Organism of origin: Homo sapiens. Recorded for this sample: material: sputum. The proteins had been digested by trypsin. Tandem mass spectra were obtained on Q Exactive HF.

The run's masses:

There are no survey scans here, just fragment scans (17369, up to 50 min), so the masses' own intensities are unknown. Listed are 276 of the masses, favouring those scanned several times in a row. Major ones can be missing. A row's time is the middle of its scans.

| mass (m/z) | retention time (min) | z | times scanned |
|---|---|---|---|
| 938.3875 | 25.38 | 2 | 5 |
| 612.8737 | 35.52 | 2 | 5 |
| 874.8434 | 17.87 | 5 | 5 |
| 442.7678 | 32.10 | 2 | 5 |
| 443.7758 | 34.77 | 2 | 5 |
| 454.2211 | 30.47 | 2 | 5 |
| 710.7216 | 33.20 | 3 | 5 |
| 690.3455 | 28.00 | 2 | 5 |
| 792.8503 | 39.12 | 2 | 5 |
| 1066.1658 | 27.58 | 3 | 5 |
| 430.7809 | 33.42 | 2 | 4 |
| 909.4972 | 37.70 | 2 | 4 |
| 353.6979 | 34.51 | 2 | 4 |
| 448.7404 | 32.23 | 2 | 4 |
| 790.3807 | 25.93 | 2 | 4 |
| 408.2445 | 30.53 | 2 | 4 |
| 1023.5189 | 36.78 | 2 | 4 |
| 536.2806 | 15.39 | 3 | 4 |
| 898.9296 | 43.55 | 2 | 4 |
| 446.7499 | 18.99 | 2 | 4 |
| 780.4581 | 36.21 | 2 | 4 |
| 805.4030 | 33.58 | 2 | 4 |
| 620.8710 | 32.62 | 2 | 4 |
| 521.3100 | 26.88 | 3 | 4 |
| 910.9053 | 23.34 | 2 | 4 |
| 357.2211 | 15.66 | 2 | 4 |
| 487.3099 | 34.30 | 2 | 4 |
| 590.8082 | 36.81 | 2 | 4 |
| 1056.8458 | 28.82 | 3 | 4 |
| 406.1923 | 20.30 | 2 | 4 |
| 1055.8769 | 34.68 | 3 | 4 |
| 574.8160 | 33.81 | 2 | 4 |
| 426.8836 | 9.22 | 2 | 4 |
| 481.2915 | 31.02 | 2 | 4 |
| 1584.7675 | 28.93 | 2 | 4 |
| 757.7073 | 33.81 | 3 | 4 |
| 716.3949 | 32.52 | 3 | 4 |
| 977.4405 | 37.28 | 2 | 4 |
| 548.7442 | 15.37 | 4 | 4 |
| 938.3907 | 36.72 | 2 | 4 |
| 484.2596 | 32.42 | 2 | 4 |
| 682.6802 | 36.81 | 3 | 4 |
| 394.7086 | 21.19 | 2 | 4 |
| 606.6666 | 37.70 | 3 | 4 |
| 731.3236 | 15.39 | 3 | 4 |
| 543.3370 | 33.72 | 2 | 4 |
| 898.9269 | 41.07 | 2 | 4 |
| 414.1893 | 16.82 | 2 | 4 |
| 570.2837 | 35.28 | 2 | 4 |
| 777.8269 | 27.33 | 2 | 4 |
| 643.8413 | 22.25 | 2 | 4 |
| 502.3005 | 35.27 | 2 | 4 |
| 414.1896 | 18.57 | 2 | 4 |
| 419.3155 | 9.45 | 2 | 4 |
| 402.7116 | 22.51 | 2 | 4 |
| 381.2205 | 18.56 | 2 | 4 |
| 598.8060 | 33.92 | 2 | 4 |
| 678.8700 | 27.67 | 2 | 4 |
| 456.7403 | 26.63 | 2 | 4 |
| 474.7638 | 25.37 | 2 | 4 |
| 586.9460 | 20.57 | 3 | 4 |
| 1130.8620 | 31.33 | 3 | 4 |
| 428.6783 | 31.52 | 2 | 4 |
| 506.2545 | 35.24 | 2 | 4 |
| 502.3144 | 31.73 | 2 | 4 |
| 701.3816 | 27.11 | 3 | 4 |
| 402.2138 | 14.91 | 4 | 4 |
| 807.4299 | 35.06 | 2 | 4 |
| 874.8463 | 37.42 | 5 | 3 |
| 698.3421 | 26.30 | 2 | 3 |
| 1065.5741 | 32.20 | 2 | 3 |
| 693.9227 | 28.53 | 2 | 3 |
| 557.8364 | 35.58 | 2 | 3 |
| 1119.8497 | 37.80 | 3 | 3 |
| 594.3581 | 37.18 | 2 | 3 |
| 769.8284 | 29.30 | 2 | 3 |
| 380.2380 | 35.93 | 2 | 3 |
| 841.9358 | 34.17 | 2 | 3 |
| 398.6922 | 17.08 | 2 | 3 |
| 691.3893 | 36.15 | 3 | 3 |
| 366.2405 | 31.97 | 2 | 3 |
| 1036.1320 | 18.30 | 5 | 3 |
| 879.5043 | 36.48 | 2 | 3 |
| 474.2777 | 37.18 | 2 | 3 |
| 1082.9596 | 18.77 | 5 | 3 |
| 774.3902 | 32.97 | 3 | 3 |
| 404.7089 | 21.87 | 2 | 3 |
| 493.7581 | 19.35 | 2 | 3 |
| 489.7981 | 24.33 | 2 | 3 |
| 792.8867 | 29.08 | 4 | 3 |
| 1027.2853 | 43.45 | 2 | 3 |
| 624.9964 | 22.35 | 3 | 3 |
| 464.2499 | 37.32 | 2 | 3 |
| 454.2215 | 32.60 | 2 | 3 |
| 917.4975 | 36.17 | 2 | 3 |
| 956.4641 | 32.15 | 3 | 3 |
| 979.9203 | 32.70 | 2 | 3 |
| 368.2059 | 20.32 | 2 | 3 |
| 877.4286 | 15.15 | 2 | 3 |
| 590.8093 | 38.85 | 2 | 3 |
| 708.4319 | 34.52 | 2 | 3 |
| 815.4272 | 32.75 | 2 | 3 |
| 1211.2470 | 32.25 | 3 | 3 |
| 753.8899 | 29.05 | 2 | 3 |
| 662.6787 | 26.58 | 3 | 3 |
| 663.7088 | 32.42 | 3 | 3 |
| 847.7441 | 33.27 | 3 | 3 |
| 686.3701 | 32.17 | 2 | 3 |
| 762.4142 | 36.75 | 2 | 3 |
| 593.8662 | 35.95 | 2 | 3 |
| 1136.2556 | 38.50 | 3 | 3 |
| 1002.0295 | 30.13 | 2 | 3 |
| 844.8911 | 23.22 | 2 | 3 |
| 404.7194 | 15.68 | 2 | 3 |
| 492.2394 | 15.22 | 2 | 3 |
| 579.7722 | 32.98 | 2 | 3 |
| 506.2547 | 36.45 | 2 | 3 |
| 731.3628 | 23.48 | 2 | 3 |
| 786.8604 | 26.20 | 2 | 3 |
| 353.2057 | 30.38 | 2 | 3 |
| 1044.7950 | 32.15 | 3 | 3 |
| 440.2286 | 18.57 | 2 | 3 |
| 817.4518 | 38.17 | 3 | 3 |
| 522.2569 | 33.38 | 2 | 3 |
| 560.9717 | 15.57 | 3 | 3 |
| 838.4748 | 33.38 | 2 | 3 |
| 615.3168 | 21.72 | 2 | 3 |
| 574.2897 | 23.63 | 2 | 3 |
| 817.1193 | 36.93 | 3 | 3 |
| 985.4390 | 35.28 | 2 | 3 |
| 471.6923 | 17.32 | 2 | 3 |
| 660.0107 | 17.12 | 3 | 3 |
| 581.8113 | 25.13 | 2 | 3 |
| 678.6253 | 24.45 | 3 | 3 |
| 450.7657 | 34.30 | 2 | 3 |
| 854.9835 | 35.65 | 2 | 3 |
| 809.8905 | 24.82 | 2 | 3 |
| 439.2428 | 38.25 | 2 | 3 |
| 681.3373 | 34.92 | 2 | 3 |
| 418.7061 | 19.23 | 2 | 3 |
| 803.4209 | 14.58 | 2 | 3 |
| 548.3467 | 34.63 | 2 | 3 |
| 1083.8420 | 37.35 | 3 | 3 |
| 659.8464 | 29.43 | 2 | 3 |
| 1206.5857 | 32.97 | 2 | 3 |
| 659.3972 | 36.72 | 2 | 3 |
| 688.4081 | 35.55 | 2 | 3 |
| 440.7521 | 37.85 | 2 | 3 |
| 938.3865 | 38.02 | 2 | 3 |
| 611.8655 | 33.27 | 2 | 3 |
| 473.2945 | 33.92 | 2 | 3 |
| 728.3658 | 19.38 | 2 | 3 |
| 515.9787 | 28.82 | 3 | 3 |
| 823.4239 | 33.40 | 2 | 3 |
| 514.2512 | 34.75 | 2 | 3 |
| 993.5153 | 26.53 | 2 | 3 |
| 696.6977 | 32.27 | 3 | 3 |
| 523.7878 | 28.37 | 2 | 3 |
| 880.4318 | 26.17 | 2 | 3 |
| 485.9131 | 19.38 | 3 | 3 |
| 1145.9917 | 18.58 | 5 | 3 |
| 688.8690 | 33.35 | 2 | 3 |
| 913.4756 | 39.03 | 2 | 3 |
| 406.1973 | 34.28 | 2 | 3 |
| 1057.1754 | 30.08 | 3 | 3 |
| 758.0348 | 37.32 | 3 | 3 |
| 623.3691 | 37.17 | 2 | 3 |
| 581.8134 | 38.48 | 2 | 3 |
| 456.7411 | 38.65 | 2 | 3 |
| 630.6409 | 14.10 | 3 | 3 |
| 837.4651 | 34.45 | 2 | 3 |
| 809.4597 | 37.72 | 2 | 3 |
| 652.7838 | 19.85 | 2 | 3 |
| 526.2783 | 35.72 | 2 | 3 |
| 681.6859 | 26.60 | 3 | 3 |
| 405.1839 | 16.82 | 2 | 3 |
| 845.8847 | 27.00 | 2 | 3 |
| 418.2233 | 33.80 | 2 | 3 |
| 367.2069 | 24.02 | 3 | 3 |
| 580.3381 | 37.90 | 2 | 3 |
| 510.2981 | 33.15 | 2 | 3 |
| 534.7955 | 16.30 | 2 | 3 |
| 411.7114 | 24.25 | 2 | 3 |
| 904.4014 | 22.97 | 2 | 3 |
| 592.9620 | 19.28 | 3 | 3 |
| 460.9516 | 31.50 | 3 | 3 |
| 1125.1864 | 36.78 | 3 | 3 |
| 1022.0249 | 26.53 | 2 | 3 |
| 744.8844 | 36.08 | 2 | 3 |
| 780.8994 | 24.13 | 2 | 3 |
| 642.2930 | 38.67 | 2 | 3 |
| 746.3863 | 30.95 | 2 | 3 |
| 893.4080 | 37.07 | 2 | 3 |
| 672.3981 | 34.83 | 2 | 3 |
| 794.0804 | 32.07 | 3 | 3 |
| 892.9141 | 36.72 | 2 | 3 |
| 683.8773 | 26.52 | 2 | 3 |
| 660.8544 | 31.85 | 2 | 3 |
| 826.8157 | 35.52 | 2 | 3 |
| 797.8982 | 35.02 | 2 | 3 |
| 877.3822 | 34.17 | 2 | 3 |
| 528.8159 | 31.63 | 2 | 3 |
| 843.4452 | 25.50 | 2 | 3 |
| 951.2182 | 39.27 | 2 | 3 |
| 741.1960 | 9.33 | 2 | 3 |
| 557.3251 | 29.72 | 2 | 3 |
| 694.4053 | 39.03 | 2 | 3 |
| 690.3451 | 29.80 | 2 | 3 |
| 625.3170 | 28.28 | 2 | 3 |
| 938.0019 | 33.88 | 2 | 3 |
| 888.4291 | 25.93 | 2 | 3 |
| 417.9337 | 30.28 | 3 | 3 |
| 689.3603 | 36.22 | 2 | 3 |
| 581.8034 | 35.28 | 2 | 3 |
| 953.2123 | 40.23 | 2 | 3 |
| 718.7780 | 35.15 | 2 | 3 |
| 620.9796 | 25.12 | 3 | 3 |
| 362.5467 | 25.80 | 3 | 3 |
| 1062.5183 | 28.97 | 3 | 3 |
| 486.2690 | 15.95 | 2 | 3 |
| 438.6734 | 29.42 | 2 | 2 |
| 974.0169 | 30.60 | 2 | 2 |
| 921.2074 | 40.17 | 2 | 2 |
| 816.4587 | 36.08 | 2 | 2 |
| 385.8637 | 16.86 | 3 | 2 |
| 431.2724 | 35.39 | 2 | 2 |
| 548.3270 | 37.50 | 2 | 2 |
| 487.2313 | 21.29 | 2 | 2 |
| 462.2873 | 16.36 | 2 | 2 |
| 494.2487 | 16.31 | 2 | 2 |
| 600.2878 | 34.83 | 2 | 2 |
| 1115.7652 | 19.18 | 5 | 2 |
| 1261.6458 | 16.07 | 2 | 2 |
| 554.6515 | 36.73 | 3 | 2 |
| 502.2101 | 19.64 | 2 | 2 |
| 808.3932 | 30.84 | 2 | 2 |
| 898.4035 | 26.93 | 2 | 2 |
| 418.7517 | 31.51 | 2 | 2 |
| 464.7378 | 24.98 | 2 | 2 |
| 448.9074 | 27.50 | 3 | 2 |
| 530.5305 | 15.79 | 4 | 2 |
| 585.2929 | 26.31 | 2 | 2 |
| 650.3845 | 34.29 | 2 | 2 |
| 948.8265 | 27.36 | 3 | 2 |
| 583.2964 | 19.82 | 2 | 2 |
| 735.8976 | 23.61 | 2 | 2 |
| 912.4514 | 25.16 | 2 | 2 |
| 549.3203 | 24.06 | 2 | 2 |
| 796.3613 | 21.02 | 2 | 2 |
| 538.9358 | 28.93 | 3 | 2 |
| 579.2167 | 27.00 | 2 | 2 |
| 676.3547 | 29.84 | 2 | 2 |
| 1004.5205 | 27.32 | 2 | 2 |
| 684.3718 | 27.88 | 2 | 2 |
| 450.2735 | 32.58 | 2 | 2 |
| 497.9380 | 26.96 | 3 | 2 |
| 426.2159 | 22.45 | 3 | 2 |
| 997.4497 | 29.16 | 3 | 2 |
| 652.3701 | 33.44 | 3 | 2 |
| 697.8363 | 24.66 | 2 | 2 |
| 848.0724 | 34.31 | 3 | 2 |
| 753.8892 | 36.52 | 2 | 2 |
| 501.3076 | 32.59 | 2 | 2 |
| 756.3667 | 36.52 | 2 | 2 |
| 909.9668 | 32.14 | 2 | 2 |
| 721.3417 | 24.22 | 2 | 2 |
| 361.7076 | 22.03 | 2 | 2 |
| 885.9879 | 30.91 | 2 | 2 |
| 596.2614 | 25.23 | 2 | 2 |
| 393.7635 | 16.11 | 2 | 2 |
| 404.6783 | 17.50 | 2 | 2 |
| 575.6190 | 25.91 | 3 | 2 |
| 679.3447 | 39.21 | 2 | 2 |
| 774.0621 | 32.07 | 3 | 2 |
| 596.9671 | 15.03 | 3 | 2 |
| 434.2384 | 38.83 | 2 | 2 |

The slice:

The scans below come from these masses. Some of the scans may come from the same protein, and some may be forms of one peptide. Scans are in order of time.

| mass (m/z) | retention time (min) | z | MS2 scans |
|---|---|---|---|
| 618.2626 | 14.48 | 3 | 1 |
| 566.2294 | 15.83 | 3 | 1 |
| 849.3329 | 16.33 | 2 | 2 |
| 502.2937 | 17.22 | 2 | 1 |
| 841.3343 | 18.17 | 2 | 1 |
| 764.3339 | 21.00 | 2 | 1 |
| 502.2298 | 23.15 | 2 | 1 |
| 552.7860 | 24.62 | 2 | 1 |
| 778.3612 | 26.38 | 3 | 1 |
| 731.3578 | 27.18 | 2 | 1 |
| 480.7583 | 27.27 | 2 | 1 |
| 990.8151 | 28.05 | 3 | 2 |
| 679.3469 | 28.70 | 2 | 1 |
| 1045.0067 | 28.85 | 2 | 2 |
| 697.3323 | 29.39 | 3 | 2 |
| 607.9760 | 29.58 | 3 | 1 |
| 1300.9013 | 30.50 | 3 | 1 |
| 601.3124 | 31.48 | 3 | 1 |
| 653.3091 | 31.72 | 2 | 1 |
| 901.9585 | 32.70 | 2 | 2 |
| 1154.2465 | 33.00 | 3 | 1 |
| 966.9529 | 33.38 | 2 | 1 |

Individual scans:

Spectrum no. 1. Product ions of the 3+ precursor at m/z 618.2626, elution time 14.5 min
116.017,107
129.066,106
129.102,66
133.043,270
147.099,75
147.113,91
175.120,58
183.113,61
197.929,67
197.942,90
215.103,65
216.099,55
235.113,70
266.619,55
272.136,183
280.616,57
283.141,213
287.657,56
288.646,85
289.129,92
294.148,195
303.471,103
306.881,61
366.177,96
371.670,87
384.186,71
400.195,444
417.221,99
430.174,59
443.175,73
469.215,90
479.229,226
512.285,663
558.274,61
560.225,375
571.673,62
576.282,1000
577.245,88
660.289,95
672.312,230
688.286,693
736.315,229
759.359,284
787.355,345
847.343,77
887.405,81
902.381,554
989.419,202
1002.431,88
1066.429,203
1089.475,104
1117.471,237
Peak annotations:
147.11  y1
294.15  y2
479.23  y4
576.28  y5
288.65  y5++
736.32  y6
1066.43  y9
272.14  b2
400.20  b3
560.23  b4
280.62  b4++
688.29  b5
787.36  b6
902.38  b7
989.42  b8
1117.47  b9
129.10  y1-H2O
512.29  y5-CH4SO
672.31  y6-CH4SO
847.34  y7-NH3
887.41  y8-CH4SO
1002.43  y9-CH4SO
443.18  b7-NH3++
660.29  a5
759.36  a6
1089.48  a9
215.10  internal-VD
216.10  internal-SQ
283.14  internal-PGQ
430.17  internal-PGQM[Oxidation]
133.04  immonium C(cam)
Match: RDQC[Carbamidomethyl]QVDSQC[Carbamidomethyl]PGQM[Oxidation]K (prob. 99%)
From: WAP four-disulfide core domain protein 2 (WFDC2, Q14508)

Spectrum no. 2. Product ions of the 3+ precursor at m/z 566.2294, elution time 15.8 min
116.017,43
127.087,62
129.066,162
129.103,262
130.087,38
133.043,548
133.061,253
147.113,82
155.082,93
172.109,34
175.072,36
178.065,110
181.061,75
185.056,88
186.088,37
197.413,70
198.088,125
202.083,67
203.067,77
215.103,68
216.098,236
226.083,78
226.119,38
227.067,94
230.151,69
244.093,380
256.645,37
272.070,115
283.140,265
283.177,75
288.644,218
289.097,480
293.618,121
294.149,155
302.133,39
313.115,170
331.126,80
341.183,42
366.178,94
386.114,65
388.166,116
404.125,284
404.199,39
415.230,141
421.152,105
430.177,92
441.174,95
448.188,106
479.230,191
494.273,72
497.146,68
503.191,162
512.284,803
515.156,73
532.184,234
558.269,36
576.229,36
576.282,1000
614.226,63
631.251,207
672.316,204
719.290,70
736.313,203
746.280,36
Compared with scan 1, the neutral mass is about 156.10 Da lighter. Shared peaks include scan 1's y1, y2, y4, y5, y5++ and y6. Moved by the same mass: that scan's b3 to 244.09 (b2 here), b4 to 404.13 (b3 here), b5 to 532.18 (b4 here), b6 to 631.25 (b5 here), b7 to 746.28 (b6 here).
Peak annotations:
147.11  y1
294.15  y2
479.23  y4
576.28  y5
288.64  y5++
736.31  y6
244.09  b2
404.13  b3
532.18  b4
631.25  b5
746.28  b6
129.10  y1-H2O
130.09  y1-NH3
230.15  y2-CH4SO
404.20  y3-H2O
415.23  y4-CH4SO
512.28  y5-CH4SO
256.65  y5-CH4SO++
672.32  y6-CH4SO
719.29  y6-NH3
226.08  b2-H2O
227.07  b2-NH3
386.11  b3-H2O
515.16  b4-NH3
614.23  b5-NH3
216.10  a2
283.14  internal-PGQ
302.13  internal-VDS
313.12  internal-DSQ-H2O
331.13  internal-DSQ
388.17  internal-C[Carbamidomethyl]QV
430.18  internal-PGQM[Oxidation]
503.19  internal-C[Carbamidomethyl]QVD
133.04  immonium C(cam)
Match: DQC[Carbamidomethyl]QVDSQC[Carbamidomethyl]PGQM[Oxidation]K (prob. 99%)
From: WAP four-disulfide core domain protein 2 (WFDC2, Q14508)

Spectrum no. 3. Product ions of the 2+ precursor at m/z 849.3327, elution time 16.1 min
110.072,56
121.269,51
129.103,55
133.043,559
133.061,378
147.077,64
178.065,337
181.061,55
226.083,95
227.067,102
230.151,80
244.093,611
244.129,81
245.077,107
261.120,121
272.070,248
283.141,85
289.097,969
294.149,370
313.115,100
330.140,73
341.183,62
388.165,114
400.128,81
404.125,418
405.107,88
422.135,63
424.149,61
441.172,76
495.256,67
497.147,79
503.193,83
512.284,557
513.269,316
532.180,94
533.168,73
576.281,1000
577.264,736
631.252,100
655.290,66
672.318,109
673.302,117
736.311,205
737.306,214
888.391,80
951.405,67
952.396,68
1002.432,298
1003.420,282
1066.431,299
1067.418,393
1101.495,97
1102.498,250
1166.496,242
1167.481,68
Relative to scan 2, this peptide measures about 0.98 Da heavier. The peaks in common include scan 2's b2, b3, b4, b5, y2, y5 and y6.
Peak annotations:
294.15  y2
576.28  y5
736.31  y6
952.40  y8
1067.42  y9
1166.50  y10
244.09  b2
404.13  b3
532.18  b4
631.25  b5
129.10  y1-H2O
230.15  y2-CH4SO
512.28  y5-CH4SO
672.32  y6-CH4SO
888.39  y8-CH4SO
1003.42  y9-CH4SO
226.08  b2-H2O
227.07  b2-NH3
283.14  internal-PGQ
388.17  internal-C[Carbamidomethyl]QV
503.19  internal-C[Carbamidomethyl]QVD
133.04  immonium C(cam)
Match: DQC[Carbamidomethyl]QVDSQ[Deamidated]C[Carbamidomethyl]PGQM[Oxidation]K (prob. 55%); DQC[Carbamidomethyl]QVDSQC[Carbamidomethyl]PGQ[Deamidated]M[Oxidation]K (prob. 35%)
The doubt is over which residue is modified.
From: WAP four-disulfide core domain protein 2 (WFDC2, Q14508)

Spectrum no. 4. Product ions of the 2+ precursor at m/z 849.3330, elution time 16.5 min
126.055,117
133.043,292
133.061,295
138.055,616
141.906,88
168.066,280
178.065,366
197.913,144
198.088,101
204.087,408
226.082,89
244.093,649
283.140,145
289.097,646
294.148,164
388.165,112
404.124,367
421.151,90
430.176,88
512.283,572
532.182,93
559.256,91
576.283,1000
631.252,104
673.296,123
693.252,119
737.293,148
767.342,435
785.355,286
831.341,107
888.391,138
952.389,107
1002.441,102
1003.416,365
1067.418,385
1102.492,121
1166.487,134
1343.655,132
Relative to scan 2, the neutral mass is about 0.99 Da heavier. Recurring here: scan 2's b2, b3, b4, b5, y2 and y5.
Peak annotations:
294.15  y2
576.28  y5
952.39  y8
1067.42  y9
1166.49  y10
244.09  b2
404.12  b3
532.18  b4
631.25  b5
512.28  y5-CH4SO
559.26  y5-NH3
888.39  y8-CH4SO
1003.42  y9-CH4SO
1102.49  y10-CH4SO
226.08  b2-H2O
283.14  internal-PGQ
388.17  internal-C[Carbamidomethyl]QV
430.18  internal-PGQM[Oxidation]
133.04  immonium C(cam)
Match: DQC[Carbamidomethyl]QVDSQ[Deamidated]C[Carbamidomethyl]PGQM[Oxidation]K (prob. 75%); DQC[Carbamidomethyl]QVDSQC[Carbamidomethyl]PGQ[Deamidated]M[Oxidation]K (prob. 15%)
The doubt is over which residue is modified.
From: WAP four-disulfide core domain protein 2 (WFDC2, Q14508)

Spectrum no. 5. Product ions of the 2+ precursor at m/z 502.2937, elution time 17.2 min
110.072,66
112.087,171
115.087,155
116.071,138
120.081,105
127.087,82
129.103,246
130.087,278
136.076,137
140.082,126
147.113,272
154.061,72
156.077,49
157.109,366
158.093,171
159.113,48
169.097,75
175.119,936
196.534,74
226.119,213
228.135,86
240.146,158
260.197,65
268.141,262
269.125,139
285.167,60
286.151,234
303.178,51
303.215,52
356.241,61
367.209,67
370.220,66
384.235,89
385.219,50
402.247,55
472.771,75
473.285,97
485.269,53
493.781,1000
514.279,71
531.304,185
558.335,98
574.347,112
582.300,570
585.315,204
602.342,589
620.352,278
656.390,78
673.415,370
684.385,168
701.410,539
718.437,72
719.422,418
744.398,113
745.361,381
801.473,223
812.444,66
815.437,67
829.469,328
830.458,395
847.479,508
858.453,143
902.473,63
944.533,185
Peak annotations:
175.12  y1
303.18  y2
402.25  y3
473.29  y4
620.35  y5
719.42  y6
847.48  y7
285.17  b2
384.24  b3
531.30  b4
602.34  b5
701.41  b6
829.47  b7
157.11  y1-H2O
158.09  y1-NH3
286.15  y2-NH3
385.22  y3-NH3
830.46  y7-NH3
268.14  b2-NH3
367.21  b3-NH3
514.28  b4-NH3
585.32  b5-NH3
684.39  b6-NH3
812.44  b7-NH3
356.24  a3
574.35  a5
673.42  a6
801.47  a7
493.78  p-NH3++
228.14  internal-QV
112.09  immonium R-NH3
120.08  immonium F
Match: RQVFAVQR (prob. 99%)
From: Neutrophil elastase (ELANE, P08246)

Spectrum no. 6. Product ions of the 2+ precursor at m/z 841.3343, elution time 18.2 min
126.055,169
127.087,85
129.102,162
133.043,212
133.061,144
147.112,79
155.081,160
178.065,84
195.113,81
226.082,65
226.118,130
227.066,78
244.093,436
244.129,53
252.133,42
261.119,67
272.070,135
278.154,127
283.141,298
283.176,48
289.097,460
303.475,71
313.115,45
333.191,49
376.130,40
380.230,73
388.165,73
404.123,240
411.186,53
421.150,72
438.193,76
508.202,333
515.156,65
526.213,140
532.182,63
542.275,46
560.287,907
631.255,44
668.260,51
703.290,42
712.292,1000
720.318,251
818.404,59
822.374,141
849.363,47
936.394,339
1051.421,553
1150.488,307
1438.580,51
Relative to scan 2, the neutral mass is about 15.01 Da lighter. Recurring here: that scan's b2, b3, b4, b5 and y1.
Peak annotations:
147.11  y1
278.15  y2
560.29  y5
720.32  y6
849.36  y7
936.39  y8
1051.42  y9
526.21  y9++
1150.49  y10
1438.58  y12
244.09  b2
404.12  b3
532.18  b4
631.26  b5
129.10  y1-H2O
703.29  y6-NH3
226.08  b2-H2O
227.07  b2-NH3
515.16  b4-NH3
376.13  a3
127.09  internal-PG-CO
155.08  internal-PG
283.14  internal-PGQ
289.10  internal-QC[Carbamidomethyl]
388.17  internal-C[Carbamidomethyl]QV
133.04  immonium C(cam)
Match: DQC[Carbamidomethyl]QVDSQ[Deamidated]C[Carbamidomethyl]PGQMK (prob. 99%)
From: WAP four-disulfide core domain protein 2 (WFDC2, Q14508)

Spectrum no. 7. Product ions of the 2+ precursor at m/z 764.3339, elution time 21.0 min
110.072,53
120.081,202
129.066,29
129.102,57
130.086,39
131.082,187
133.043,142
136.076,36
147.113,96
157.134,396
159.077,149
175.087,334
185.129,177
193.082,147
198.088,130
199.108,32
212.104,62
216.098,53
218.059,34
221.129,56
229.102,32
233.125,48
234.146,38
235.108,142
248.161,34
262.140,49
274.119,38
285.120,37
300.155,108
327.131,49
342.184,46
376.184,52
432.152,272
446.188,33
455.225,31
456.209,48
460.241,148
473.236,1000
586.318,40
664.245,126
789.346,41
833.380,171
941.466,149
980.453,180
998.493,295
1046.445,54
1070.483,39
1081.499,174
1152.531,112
Peak annotations:
147.11  y1
262.14  y2
376.18  y3
473.24  y4
586.32  y5
833.38  y7
980.45  y8
1081.50  y9
1152.53  y10
159.08  b2
216.10  b3
129.10  y1-H2O
130.09  y1-NH3
455.23  y4-H2O
456.21  y4-NH3
198.09  b3-H2O
131.08  a2
129.07  internal-AG
212.10  internal-PN
218.06  internal-GC[Carbamidomethyl]
327.13  internal-PND
120.08  immonium F
133.04  immonium C(cam)
Match: SAGC[Carbamidomethyl]ATFC[Carbamidomethyl]SLPNDK (prob. 99%)
From: WAP four-disulfide core domain protein 2 (WFDC2, Q14508)

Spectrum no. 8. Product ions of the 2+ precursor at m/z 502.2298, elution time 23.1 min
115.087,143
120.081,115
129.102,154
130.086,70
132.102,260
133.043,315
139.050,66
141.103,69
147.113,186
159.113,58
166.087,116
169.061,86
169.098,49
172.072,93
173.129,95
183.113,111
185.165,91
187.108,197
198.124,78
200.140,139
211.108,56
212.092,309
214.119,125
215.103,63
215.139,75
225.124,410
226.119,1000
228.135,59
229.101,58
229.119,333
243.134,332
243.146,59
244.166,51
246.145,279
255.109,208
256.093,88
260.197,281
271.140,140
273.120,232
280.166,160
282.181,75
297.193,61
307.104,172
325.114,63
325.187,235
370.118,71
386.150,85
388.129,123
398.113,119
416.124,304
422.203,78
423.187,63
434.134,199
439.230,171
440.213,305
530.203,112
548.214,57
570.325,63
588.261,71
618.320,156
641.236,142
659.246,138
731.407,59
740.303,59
Peak annotations:
132.10  y1
246.15  y2
570.33  y5
434.13  b4
659.25  b6
228.14  y2-H2O
229.12  y2-NH3
169.06  b2-H2O
256.09  b3-H2O
416.12  b4-H2O
641.24  b6-H2O
740.30  b7-H2O
133.04  immonium C(cam)
Match: EGSC[Carbamidomethyl]PQVNI (prob. 99%)
From: WAP four-disulfide core domain protein 2 (WFDC2, Q14508)

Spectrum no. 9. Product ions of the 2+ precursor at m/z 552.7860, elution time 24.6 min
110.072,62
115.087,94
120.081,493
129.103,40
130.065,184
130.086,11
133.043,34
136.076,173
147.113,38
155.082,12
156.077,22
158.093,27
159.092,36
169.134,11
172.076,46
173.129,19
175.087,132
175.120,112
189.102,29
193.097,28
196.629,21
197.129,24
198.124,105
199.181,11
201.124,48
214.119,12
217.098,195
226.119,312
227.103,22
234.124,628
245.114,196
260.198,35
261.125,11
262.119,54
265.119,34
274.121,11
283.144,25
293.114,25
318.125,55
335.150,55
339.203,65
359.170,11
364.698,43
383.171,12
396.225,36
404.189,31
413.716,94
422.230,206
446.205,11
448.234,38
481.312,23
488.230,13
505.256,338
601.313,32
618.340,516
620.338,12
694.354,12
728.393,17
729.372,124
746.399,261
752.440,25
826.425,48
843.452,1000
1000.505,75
Peak annotations:
175.12  y1
335.15  y2
448.23  y3
505.26  y4
618.34  y5
746.40  y6
843.45  y7
422.23  y7++
262.12  b2
359.17  b3
158.09  y1-NH3
318.13  y2-NH3
488.23  y4-NH3
601.31  y5-NH3
729.37  y6-NH3
826.43  y7-NH3
413.72  y7-NH3++
234.12  a2
198.12  internal-PQ-CO
226.12  internal-PQ
274.12  internal-LC[Carbamidomethyl]
339.20  internal-PQL
396.23  internal-PQLG
120.08  immonium F
133.04  immonium C(cam)
Match: NFPQLGLC[Carbamidomethyl]R (prob. 99%)
From: WAP four-disulfide core domain protein 2 (WFDC2, Q14508)

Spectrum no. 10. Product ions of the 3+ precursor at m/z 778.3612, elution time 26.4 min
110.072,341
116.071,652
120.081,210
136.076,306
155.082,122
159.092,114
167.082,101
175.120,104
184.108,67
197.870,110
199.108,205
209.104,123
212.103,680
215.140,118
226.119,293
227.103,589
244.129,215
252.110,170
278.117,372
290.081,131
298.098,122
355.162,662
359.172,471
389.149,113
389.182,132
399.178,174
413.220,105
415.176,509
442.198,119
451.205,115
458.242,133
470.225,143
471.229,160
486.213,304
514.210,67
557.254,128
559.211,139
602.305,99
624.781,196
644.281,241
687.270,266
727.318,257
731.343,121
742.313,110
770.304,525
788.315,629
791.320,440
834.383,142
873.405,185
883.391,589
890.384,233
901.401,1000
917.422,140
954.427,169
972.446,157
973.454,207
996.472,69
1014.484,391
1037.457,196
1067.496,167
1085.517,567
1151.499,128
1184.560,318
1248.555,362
Peak annotations:
278.12  y2
415.18  y3
486.21  y4
557.25  y5
644.28  y6
791.32  y7
890.38  y8
1037.46  y9
1151.50  y10
1248.56  y11
624.78  y11++
252.11  b3
399.18  b4
559.21  b5
687.27  b7
788.32  b8
901.40  b9
451.21  b9++
1014.48  b10
1085.52  b11
727.32  y7-CH4SO
973.45  y9-CH4SO
1184.56  y11-CH4SO
770.30  b8-H2O
883.39  b9-H2O
442.20  b9-H2O++
996.47  b10-H2O
873.41  a9
184.11  internal-PN-CO
209.10  internal-AH
212.10  internal-PN
215.14  internal-TL
298.10  internal-HC[Carbamidomethyl]
359.17  internal-PNF
458.24  internal-PNFV
110.07  immonium H
120.08  immonium F
Match: GGHFC[Carbamidomethyl]GATLIAPNFVM[Oxidation]SAAHC[Carbamidomethyl]V (prob. 99%)
From: Neutrophil elastase (ELANE, P08246)

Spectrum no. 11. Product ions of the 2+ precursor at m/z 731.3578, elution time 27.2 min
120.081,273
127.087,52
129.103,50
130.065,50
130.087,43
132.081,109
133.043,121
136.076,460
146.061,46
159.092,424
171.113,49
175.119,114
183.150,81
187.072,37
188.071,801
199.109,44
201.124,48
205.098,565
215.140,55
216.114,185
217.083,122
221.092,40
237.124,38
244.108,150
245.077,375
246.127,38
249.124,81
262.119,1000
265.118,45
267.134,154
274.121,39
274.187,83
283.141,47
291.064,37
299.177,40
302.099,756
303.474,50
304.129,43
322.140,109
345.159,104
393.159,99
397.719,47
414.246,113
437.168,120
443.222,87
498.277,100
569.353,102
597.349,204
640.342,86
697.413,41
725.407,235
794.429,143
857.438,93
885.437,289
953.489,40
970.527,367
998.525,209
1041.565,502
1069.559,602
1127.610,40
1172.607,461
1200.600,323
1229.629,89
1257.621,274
Peak annotations:
205.10  y1
262.12  y2
393.16  y3
498.28  b5
597.35  b6
299.18  b6++
725.41  b7
885.44  b8
443.22  b8++
998.53  b9
1069.56  b10
1200.60  b11
1257.62  b12
244.11  y2-H2O
569.35  a6
697.41  a7
857.44  a8
970.53  a9
1041.57  a10
1172.61  a11
1229.63  a12
345.16  internal-C[Carbamidomethyl]LA
133.04  immonium C(cam)
159.09  immonium W
Match: RLGNGVQC[Carbamidomethyl]LAMGW (prob. 99%)
From: Neutrophil elastase (ELANE, P08246)

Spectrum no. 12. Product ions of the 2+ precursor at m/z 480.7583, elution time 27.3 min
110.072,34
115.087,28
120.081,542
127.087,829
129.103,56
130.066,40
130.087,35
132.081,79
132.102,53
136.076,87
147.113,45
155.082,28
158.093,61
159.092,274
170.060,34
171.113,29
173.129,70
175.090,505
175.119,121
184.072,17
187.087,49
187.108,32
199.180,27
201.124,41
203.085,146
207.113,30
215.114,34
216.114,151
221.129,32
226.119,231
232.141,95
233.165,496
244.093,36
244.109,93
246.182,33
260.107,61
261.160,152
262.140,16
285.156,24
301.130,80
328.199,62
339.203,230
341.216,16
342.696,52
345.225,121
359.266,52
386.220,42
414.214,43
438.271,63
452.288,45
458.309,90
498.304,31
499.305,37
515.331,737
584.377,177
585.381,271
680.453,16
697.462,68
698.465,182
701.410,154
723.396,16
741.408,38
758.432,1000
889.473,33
Peak annotations:
175.12  y1
232.14  y2
345.23  y3
458.31  y4
515.33  y5
701.41  y6
758.43  y7
889.47  y8
203.09  b2
260.11  b3
158.09  y1-NH3
215.11  y2-NH3
328.20  y3-NH3
498.30  y5-NH3
342.70  y6-NH3++
741.41  y7-NH3
175.09  a2
171.11  internal-GL
216.11  internal-GW-CO
244.11  internal-GW
301.13  internal-GWG
341.22  internal-GLLG
414.21  internal-GWGL
159.09  immonium W
Match: AMGWGLLGR (prob. 99%)
From: Neutrophil elastase (ELANE, P08246)

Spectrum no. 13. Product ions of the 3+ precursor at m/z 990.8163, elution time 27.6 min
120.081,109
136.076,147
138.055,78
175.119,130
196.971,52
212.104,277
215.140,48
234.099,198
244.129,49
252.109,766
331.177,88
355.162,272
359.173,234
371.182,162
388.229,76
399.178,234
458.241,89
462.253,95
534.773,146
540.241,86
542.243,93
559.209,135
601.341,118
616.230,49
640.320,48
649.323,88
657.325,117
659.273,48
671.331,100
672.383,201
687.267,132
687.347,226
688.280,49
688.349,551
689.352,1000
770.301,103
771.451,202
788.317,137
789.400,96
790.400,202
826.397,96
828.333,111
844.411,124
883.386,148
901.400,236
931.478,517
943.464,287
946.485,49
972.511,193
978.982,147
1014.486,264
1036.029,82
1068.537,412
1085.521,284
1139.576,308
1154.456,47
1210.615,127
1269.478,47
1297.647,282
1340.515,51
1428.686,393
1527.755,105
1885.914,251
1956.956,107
Relative to scan 10, this peptide measures about 637.37 Da heavier. Recurring here: that scan's b3, b4, b5, b7, b8, b9, b10 and b11. Shifted by that mass, divided by the ion's charge: that scan's y7 to 1428.69 (y13 here), y8 to 1527.76 (y14 here), y11 to 1885.91 (y17 here), y11++ to 943.46 (y17++ here).
Peak annotations:
175.12  y1
388.23  y3
601.34  y5
672.38  y6
771.45  y7
931.48  y8
1068.54  y9
534.77  y9++
1139.58  y10
1210.62  y11
1297.65  y12
649.32  y12++
1428.69  y13
1527.76  y14
1885.91  y17
943.46  y17++
1956.96  y18
978.98  y18++
252.11  b3
399.18  b4
559.21  b5
616.23  b6
687.27  b7
788.32  b8
901.40  b9
1014.49  b10
1085.52  b11
640.32  y12-H2O++
234.10  b3-H2O
770.30  b8-H2O
883.39  b9-H2O
371.18  a4
659.27  a7
212.10  internal-PN
215.14  internal-TL
359.17  internal-PNF
458.24  internal-PNFV
120.08  immonium F
Match: GGHFC[Carbamidomethyl]GATLIAPNFVMSAAHC[Carbamidomethyl]VANVNVR (prob. 99%)
From: Neutrophil elastase (ELANE, P08246)

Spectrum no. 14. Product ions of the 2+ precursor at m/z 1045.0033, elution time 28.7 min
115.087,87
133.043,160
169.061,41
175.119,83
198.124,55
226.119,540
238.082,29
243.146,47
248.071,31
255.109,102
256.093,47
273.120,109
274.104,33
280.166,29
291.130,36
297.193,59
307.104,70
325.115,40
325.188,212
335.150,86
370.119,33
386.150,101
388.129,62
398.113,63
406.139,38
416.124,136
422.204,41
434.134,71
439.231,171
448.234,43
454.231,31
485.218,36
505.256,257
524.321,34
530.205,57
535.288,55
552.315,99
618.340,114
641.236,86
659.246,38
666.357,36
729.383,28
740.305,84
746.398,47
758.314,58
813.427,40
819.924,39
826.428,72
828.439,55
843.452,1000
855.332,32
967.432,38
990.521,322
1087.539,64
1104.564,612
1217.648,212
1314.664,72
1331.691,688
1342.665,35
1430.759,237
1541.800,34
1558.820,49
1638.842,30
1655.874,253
Against scan 9, the neutral mass is about 984.43 Da heavier. Shared peaks include scan 9's y1, y2, y3, y4, y5, y6 and y7.
Peak annotations:
175.12  y1
335.15  y2
448.23  y3
505.26  y4
618.34  y5
746.40  y6
843.45  y7
990.52  y8
1104.56  y9
1217.65  y10
1331.69  y11
1430.76  y12
1558.82  y13
1655.87  y14
828.44  y14++
274.10  b3
434.13  b4
659.25  b6
758.31  b7
826.43  y7-NH3
1087.54  y9-NH3
1314.66  y11-NH3
1541.80  y13-NH3
1638.84  y14-NH3
819.92  y14-NH3++
169.06  b2-H2O
256.09  b3-H2O
416.12  b4-H2O
641.24  b6-H2O
740.31  b7-H2O
855.33  b8-NH3
967.43  b9-H2O
406.14  a4
198.12  internal-PQ-CO
226.12  internal-PQ
248.07  internal-SC[Carbamidomethyl]
325.19  internal-PQV
386.15  internal-C[Carbamidomethyl]PQ
439.23  internal-PQVN
485.22  internal-C[Carbamidomethyl]PQV
552.32  internal-PQVNI
666.36  internal-PQVNIN
133.04  immonium C(cam)
Match: EGSC[Carbamidomethyl]PQVNINFPQLGLC[Carbamidomethyl]R (prob. 99%)
From: WAP four-disulfide core domain protein 2 (WFDC2, Q14508)

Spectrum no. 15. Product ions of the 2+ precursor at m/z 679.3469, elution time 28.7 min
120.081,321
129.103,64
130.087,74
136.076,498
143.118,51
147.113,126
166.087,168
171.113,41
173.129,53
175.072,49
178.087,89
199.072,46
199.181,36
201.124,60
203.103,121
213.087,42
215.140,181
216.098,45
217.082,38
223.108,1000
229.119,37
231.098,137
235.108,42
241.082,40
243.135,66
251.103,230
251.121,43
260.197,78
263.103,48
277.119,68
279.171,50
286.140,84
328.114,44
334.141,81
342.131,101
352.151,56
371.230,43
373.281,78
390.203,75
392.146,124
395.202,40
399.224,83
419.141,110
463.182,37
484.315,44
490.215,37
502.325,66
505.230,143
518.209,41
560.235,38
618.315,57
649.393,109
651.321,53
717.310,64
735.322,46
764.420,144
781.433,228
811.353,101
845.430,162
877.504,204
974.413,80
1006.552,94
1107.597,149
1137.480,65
Peak annotations:
147.11  y1
260.20  y2
373.28  y3
502.33  y4
649.39  y5
764.42  y6
877.50  y7
1006.55  y8
1107.60  y9
251.10  b2
352.15  b3
129.10  y1-H2O
130.09  y1-NH3
484.32  y4-H2O
334.14  b3-H2O
463.18  b4-H2O
223.11  a2
201.12  internal-LD-CO
203.10  internal-TE-CO
213.09  internal-TE-H2O
215.14  internal-EL-CO
229.12  internal-LD
231.10  internal-TE
235.11  internal-DF-CO
243.14  internal-EL
263.10  internal-DF
277.12  internal-FE
390.20  internal-FEL
392.15  internal-DFE
505.23  internal-ELDF
120.08  immonium F
136.08  immonium Y
Match: SYTELDFELIK (prob. 99%)
From: Olfactomedin-4 (OLFM4, Q6UX06)

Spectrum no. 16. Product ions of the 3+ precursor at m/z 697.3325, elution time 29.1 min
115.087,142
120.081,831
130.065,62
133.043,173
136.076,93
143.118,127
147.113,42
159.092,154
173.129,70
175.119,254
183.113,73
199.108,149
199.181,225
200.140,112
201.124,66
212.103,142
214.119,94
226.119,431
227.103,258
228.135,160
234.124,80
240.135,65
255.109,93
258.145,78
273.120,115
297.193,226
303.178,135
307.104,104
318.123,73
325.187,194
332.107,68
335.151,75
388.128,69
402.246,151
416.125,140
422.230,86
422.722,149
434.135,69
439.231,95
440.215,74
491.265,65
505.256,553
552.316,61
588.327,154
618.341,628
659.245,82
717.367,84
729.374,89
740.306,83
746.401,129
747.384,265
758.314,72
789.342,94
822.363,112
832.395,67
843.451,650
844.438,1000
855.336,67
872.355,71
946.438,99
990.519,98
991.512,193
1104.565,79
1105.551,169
Relative to scan 14, this peptide measures about 0.98 Da heavier. The peaks in common include scan 14's b4, b6, b7, y1, y2, y4 and y5. Shifted by that mass: that scan's y6 to 747.38, y7 to 844.44, y8 to 991.51, y9 to 1105.55.
Peak annotations:
175.12  y1
335.15  y2
505.26  y4
618.34  y5
747.38  y6
844.44  y7
422.72  y7++
991.51  y8
1105.55  y9
434.14  b4
659.25  b6
758.31  b7
872.36  b8
318.12  y2-NH3
416.13  b4-H2O
740.31  b7-H2O
855.34  b8-NH3
199.11  internal-PQ[Deamidated]-CO
200.14  internal-QV-CO
214.12  internal-VN
226.12  internal-PQ
227.10  internal-PQ[Deamidated]
228.14  internal-QV
325.19  internal-PQV
439.23  internal-PQVN
552.32  internal-PQVNI
120.08  immonium F
133.04  immonium C(cam)
Match: EGSC[Carbamidomethyl]PQVNINFPQ[Deamidated]LGLC[Carbamidomethyl]R (prob. 60%); EGSC[Carbamidomethyl]PQVNIN[Deamidated]FPQLGLC[Carbamidomethyl]R (prob. 30%)
The doubt is over which residue is modified.
From: WAP four-disulfide core domain protein 2 (WFDC2, Q14508)

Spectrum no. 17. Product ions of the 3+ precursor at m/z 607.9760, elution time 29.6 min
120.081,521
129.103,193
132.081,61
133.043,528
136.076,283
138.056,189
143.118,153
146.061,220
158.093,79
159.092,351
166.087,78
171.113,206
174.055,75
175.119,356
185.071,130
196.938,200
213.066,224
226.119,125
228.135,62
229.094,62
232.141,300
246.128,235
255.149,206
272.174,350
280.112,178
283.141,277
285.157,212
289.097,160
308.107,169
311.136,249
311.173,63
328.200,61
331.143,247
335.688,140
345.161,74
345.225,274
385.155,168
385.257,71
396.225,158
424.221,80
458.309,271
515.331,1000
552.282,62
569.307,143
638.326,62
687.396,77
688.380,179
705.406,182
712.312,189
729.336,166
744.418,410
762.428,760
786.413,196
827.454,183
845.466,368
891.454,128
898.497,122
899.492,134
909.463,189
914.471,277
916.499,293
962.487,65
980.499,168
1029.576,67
Relative to scan 12, the neutral mass is about 861.40 Da heavier. Shared peaks include that scan's y1, y2, y3, y4 and y5.
Peak annotations:
175.12  y1
232.14  y2
345.23  y3
458.31  y4
515.33  y5
705.41  y6
762.43  y7
909.46  y8
980.50  y9
171.11  b2
285.16  b3
569.31  b6
729.34  b7
158.09  y1-NH3
328.20  y3-NH3
688.38  y6-NH3
845.47  y8-CH4SO
916.50  y9-CH4SO
424.22  b5-NH3
552.28  b6-NH3
712.31  b7-NH3
143.12  a2
229.09  internal-GNG
345.16  internal-C[Carbamidomethyl]LA
133.04  immonium C(cam)
159.09  immonium W
Match: LGNGVQC[Carbamidomethyl]LAM[Oxidation]GW[Trp->Kynurenin]GLLGR (prob. 90%)
From: Neutrophil elastase (ELANE, P08246)

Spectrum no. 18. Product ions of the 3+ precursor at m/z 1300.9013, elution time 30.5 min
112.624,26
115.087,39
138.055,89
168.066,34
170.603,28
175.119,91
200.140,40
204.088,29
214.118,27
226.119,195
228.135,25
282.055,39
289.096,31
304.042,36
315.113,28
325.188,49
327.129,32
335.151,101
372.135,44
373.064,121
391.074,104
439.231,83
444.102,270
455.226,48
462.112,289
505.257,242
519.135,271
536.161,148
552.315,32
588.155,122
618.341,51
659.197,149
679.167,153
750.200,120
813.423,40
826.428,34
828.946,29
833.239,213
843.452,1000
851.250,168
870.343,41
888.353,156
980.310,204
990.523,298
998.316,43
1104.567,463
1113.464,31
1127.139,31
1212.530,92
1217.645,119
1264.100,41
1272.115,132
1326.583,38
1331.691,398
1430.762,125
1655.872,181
Against scan 14, this peptide measures about 1811.69 Da heavier. Shared peaks include that scan's y5, y7, y8, y9, y10, y11, y12 and y14.
Peak annotations:
175.12  y1
335.15  y2
505.26  y4
618.34  y5
843.45  y7
990.52  y8
1104.57  y9
1217.65  y10
1331.69  y11
1430.76  y12
1655.87  y14
1272.12  y22++
304.04  b2
391.07  b3
462.11  b4
519.14  b5
679.17  b6
750.20  b7
851.25  b8
998.32  b9
826.43  y7-NH3
373.06  b3-H2O
444.10  b4-H2O
833.24  b8-H2O
980.31  b9-H2O
200.14  internal-QV-CO
214.12  internal-VN
226.12  internal-PQ
228.14  internal-QV
289.10  internal-AGC[Carbamidomethyl]
325.19  internal-LPN
327.13  internal-PND
439.23  internal-PQVN
455.23  internal-PNDK
552.32  internal-PQVNI
Match: C[Pyro-carbamidomethyl]C[Carbamidomethyl]SAGC[Carbamidomethyl]ATFC[Carbamidomethyl]SLPNDKEGSC[Carbamidomethyl]PQVNINFPQLGLC[Carbamidomethyl]R (prob. 90%)
From: WAP four-disulfide core domain protein 2 (WFDC2, Q14508)

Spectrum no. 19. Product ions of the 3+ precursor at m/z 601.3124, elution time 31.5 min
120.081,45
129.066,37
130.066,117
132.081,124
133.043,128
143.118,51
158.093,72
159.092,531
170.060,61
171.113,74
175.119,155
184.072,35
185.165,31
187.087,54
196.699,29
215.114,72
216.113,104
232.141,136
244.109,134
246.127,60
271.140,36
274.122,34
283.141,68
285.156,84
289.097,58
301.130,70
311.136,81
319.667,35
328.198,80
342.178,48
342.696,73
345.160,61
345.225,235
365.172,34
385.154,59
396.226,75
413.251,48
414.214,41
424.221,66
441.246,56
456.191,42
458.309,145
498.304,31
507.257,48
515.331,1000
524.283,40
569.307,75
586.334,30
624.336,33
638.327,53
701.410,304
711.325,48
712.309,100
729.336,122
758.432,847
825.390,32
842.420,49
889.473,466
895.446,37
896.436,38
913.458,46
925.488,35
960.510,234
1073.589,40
Relative to scan 12, this peptide measures about 841.41 Da heavier. The peaks in common include scan 12's y1, y2, y3, y4, y5, y6, y7 and y8.
Peak annotations:
175.12  y1
232.14  y2
345.23  y3
458.31  y4
515.33  y5
701.41  y6
758.43  y7
889.47  y8
960.51  y9
1073.59  y10
171.11  b2
285.16  b3
342.18  b4
441.25  b5
569.31  b6
729.34  b7
842.42  b8
913.46  b9
158.09  y1-NH3
215.11  y2-NH3
328.20  y3-NH3
498.30  y5-NH3
342.70  y6-NH3++
424.22  b5-NH3
711.33  b7-H2O
712.31  b7-NH3
825.39  b8-NH3
895.45  b9-H2O
896.44  b9-NH3
143.12  a2
413.25  a5
216.11  internal-GW-CO
244.11  internal-GW
246.13  internal-C[Carbamidomethyl]L-CO
271.14  internal-NGV
274.12  internal-C[Carbamidomethyl]L
289.10  internal-QC[Carbamidomethyl]
301.13  internal-GWG
345.16  internal-C[Carbamidomethyl]LA
414.21  internal-GWGL
133.04  immonium C(cam)
159.09  immonium W
Match: LGNGVQC[Carbamidomethyl]LAMGWGLLGR (prob. 99%)
From: Neutrophil elastase (ELANE, P08246)

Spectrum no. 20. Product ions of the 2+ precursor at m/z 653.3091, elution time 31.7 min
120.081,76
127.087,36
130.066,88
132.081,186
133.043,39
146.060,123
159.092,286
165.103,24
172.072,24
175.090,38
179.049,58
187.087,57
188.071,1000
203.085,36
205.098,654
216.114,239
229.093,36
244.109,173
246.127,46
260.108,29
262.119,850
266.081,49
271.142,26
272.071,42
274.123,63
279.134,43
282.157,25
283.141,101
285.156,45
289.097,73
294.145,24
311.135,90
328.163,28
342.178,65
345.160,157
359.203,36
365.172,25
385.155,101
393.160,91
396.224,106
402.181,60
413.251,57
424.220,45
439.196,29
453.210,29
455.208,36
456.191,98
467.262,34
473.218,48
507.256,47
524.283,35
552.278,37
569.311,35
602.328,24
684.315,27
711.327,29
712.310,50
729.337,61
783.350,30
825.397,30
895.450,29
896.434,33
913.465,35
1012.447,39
Relative to scan 11, this peptide measures about 156.10 Da lighter. The peaks in common include scan 11's y1, y2 and y3. Moved by the same mass: that scan's b5 to 342.18 (b4 here), b7 to 569.31 (b6 here), b8 to 729.34 (b7 here), b10 to 913.47 (b9 here).
Peak annotations:
205.10  y1
262.12  y2
393.16  y3
285.16  b3
342.18  b4
569.31  b6
729.34  b7
913.47  b9
187.09  y1-H2O
244.11  y2-H2O
424.22  b5-NH3
552.28  b6-NH3
711.33  b7-H2O
712.31  b7-NH3
825.40  b8-NH3
895.45  b9-H2O
896.43  b9-NH3
229.09  internal-GNG
260.11  internal-AMG
271.14  internal-NGV
328.16  internal-GNGV
345.16  internal-C[Carbamidomethyl]LA
402.18  internal-QC[Carbamidomethyl]L
473.22  internal-QC[Carbamidomethyl]LA
133.04  immonium C(cam)
159.09  immonium W
Match: LGNGVQC[Carbamidomethyl]LAMGW (prob. 99%)
From: Neutrophil elastase (ELANE, P08246)

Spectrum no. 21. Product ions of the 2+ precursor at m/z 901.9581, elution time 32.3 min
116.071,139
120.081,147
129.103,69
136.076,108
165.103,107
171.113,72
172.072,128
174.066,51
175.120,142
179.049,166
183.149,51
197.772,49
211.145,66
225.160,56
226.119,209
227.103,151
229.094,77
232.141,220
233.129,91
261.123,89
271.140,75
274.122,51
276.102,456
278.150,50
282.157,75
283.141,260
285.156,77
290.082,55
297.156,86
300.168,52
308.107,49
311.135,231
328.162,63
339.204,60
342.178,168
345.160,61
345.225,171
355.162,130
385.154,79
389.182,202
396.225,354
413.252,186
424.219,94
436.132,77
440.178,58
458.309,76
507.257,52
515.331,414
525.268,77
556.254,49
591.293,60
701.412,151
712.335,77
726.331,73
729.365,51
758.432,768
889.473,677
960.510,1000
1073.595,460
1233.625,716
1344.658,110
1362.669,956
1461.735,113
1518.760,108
Relative to scan 19, the neutral mass is about 0.99 Da heavier. Recurring here: scan 19's y3, y4, y5, y6, y7, y8, y9 and y10.
Peak annotations:
175.12  y1
232.14  y2
345.23  y3
458.31  y4
515.33  y5
701.41  y6
758.43  y7
889.47  y8
960.51  y9
1073.60  y10
1233.63  y11
1362.67  y12
1461.74  y13
1518.76  y14
171.11  b2
285.16  b3
342.18  b4
424.22  b5-NH3
172.07  internal-GN
229.09  internal-GNG
271.14  internal-NGV
274.12  internal-C[Carbamidomethyl]L
290.08  internal-Q[Deamidated]C[Carbamidomethyl]
328.16  internal-GNGV
345.16  internal-C[Carbamidomethyl]LA
Match: LGNGVQ[Deamidated]C[Carbamidomethyl]LAMGWGLLGR (prob. 99%)
From: Neutrophil elastase (ELANE, P08246)

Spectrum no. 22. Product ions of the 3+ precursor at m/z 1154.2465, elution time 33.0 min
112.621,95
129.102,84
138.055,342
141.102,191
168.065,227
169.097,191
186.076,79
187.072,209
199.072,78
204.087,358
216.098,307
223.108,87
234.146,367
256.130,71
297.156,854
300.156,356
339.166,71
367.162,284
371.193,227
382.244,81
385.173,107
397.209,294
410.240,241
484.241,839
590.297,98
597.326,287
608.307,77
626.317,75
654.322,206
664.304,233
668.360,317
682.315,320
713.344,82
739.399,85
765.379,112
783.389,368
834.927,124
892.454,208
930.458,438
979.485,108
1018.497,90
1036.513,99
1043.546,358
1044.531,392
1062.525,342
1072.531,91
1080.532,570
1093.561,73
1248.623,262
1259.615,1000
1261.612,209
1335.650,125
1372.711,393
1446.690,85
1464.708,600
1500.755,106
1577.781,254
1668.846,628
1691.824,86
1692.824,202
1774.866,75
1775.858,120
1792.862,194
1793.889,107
Peak annotations:
234.15  y2
397.21  y3
484.24  y4
597.33  y5
668.36  y6
783.39  y7
930.46  y8
1043.55  y9
1259.62  y11
1372.71  y12
1500.76  y13
1668.85  y15
834.93  y15++
187.07  b2
300.16  b3
371.19  b4
682.32  b7
892.45  b9
979.49  b10
1080.53  b11
1248.62  b13
1335.65  b14
1464.71  b15
1577.78  b16
1691.82  b17
1792.86  b18
129.10  y1-H2O
765.38  y7-H2O
664.30  b7-H2O
1062.53  b11-H2O
1446.69  b15-H2O
1774.87  b18-H2O
1775.86  b18-NH3
654.32  a7
141.10  internal-PA-CO
169.10  internal-PA
216.10  internal-NT
256.13  internal-PAS
297.16  internal-PAQ
385.17  internal-PASE
410.24  internal-PAQI
626.32  internal-PAQISE
Match: DALASSHPLSTPASEINTPAQISELFDAISYSK (prob. 99%)
From: Aminopeptidase N (ANPEP, P15144)

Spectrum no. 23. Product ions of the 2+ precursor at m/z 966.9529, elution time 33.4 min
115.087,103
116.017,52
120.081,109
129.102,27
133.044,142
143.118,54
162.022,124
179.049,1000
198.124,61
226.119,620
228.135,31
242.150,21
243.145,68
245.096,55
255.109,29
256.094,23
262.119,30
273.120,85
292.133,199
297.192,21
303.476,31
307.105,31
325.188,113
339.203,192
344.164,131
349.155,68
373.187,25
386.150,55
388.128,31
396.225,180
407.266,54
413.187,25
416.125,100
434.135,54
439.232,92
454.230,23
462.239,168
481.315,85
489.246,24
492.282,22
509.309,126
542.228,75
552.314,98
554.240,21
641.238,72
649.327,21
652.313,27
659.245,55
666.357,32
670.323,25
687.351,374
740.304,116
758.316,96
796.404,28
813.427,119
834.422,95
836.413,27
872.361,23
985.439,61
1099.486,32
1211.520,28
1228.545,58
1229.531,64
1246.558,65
Compared with scan 14, this peptide measures about 156.10 Da lighter. The peaks in common include scan 14's b4, b6 and b7. Moved by the same mass: scan 14's y2 to 179.05 (y1 here), y3 to 292.13 (y2 here), y4 to 349.16 (y3 here), y5 to 462.24 (y4 here), y7 to 687.35 (y6 here).
Peak annotations:
179.05  y1
292.13  y2
349.16  y3
462.24  y4
687.35  y6
834.42  y7
434.14  b4
659.25  b6
758.32  b7
872.36  b8
985.44  b9
1099.49  b10
1246.56  b11
670.32  y6-NH3
256.09  b3-H2O
416.13  b4-H2O
641.24  b6-H2O
740.30  b7-H2O
1228.55  b11-H2O
1229.53  b11-NH3
198.12  internal-PQ-CO
226.12  internal-PQ
228.14  internal-QV
242.15  internal-QL
262.12  internal-NF
325.19  internal-PQV
339.20  internal-PQL
373.19  internal-FPQ
386.15  internal-C[Carbamidomethyl]PQ
396.23  internal-PQLG
439.23  internal-PQVN
489.25  internal-NINF
509.31  internal-PQLGL
552.31  internal-PQVNI
666.36  internal-PQVNIN
120.08  immonium F
133.04  immonium C(cam)
Match: EGSC[Carbamidomethyl]PQVNINFPQLGLC[Carbamidomethyl] (prob. 99%)
From: WAP four-disulfide core domain protein 2 (WFDC2, Q14508)

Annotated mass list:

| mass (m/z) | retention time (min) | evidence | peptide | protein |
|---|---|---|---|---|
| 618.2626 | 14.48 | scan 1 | RDQC[Carbamidomethyl]QVDSQC[Carbamidomethyl]PGQM[Oxidation]K | WFDC2 |
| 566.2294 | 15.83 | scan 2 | DQC[Carbamidomethyl]QVDSQC[Carbamidomethyl]PGQM[Oxidation]K | WFDC2 |
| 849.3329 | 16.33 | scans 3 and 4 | DQC[Carbamidomethyl]QVDSQ[Deamidated]C[Carbamidomethyl]PGQM[Oxidation]K (site uncertain) | WFDC2 |
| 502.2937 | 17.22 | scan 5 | RQVFAVQR | ELANE |
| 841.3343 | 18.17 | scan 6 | DQC[Carbamidomethyl]QVDSQ[Deamidated]C[Carbamidomethyl]PGQMK | WFDC2 |
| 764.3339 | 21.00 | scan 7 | SAGC[Carbamidomethyl]ATFC[Carbamidomethyl]SLPNDK | WFDC2 |
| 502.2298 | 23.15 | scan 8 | EGSC[Carbamidomethyl]PQVNI | WFDC2 |
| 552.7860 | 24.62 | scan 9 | NFPQLGLC[Carbamidomethyl]R | WFDC2 |
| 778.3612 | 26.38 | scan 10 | GGHFC[Carbamidomethyl]GATLIAPNFVM[Oxidation]SAAHC[Carbamidomethyl]V | ELANE |
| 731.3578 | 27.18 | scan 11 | RLGNGVQC[Carbamidomethyl]LAMGW | ELANE |
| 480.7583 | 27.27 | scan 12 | AMGWGLLGR | ELANE |
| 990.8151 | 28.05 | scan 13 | GGHFC[Carbamidomethyl]GATLIAPNFVMSAAHC[Carbamidomethyl]VANVNVR | ELANE |
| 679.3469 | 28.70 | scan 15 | SYTELDFELIK | OLFM4 |
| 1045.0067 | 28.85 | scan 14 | EGSC[Carbamidomethyl]PQVNINFPQLGLC[Carbamidomethyl]R | WFDC2 |
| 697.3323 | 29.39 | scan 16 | EGSC[Carbamidomethyl]PQVNINFPQ[Deamidated]LGLC[Carbamidomethyl]R (site uncertain) | WFDC2 |
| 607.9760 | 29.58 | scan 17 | LGNGVQC[Carbamidomethyl]LAM[Oxidation]GW[Trp->Kynurenin]GLLGR | ELANE |
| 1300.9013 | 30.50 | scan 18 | C[Pyro-carbamidomethyl]C[Carbamidomethyl]SAGC[Carbamidomethyl]ATFC[Carbamidomethyl]SLPNDKEGSC[Carbamidomethyl]PQVNINFPQLGLC[Carbamidomethyl]R | WFDC2 |
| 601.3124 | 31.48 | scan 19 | LGNGVQC[Carbamidomethyl]LAMGWGLLGR | ELANE |
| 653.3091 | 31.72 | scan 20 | LGNGVQC[Carbamidomethyl]LAMGW | ELANE |
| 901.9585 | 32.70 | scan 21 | LGNGVQ[Deamidated]C[Carbamidomethyl]LAMGWGLLGR | ELANE |
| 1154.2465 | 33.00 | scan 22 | DALASSHPLSTPASEINTPAQISELFDAISYSK | ANPEP |
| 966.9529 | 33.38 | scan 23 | EGSC[Carbamidomethyl]PQVNINFPQLGLC[Carbamidomethyl] | WFDC2 |

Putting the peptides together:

- Scans 1, 2, 3, 4, 6, 7, 8, 9, 14, 16, 18 and 23: 8 peptides of WAP four-disulfide core domain protein 2 (WFDC2, Q14508). These scans cover residues 61-108 of its 124 residues.
- Scans 5, 10, 11, 12, 13, 17, 19, 20 and 21: 7 peptides of Neutrophil elastase (ELANE, P08246). These scans cover residues 51-78, 96-103 and 144-161 of its 267 residues.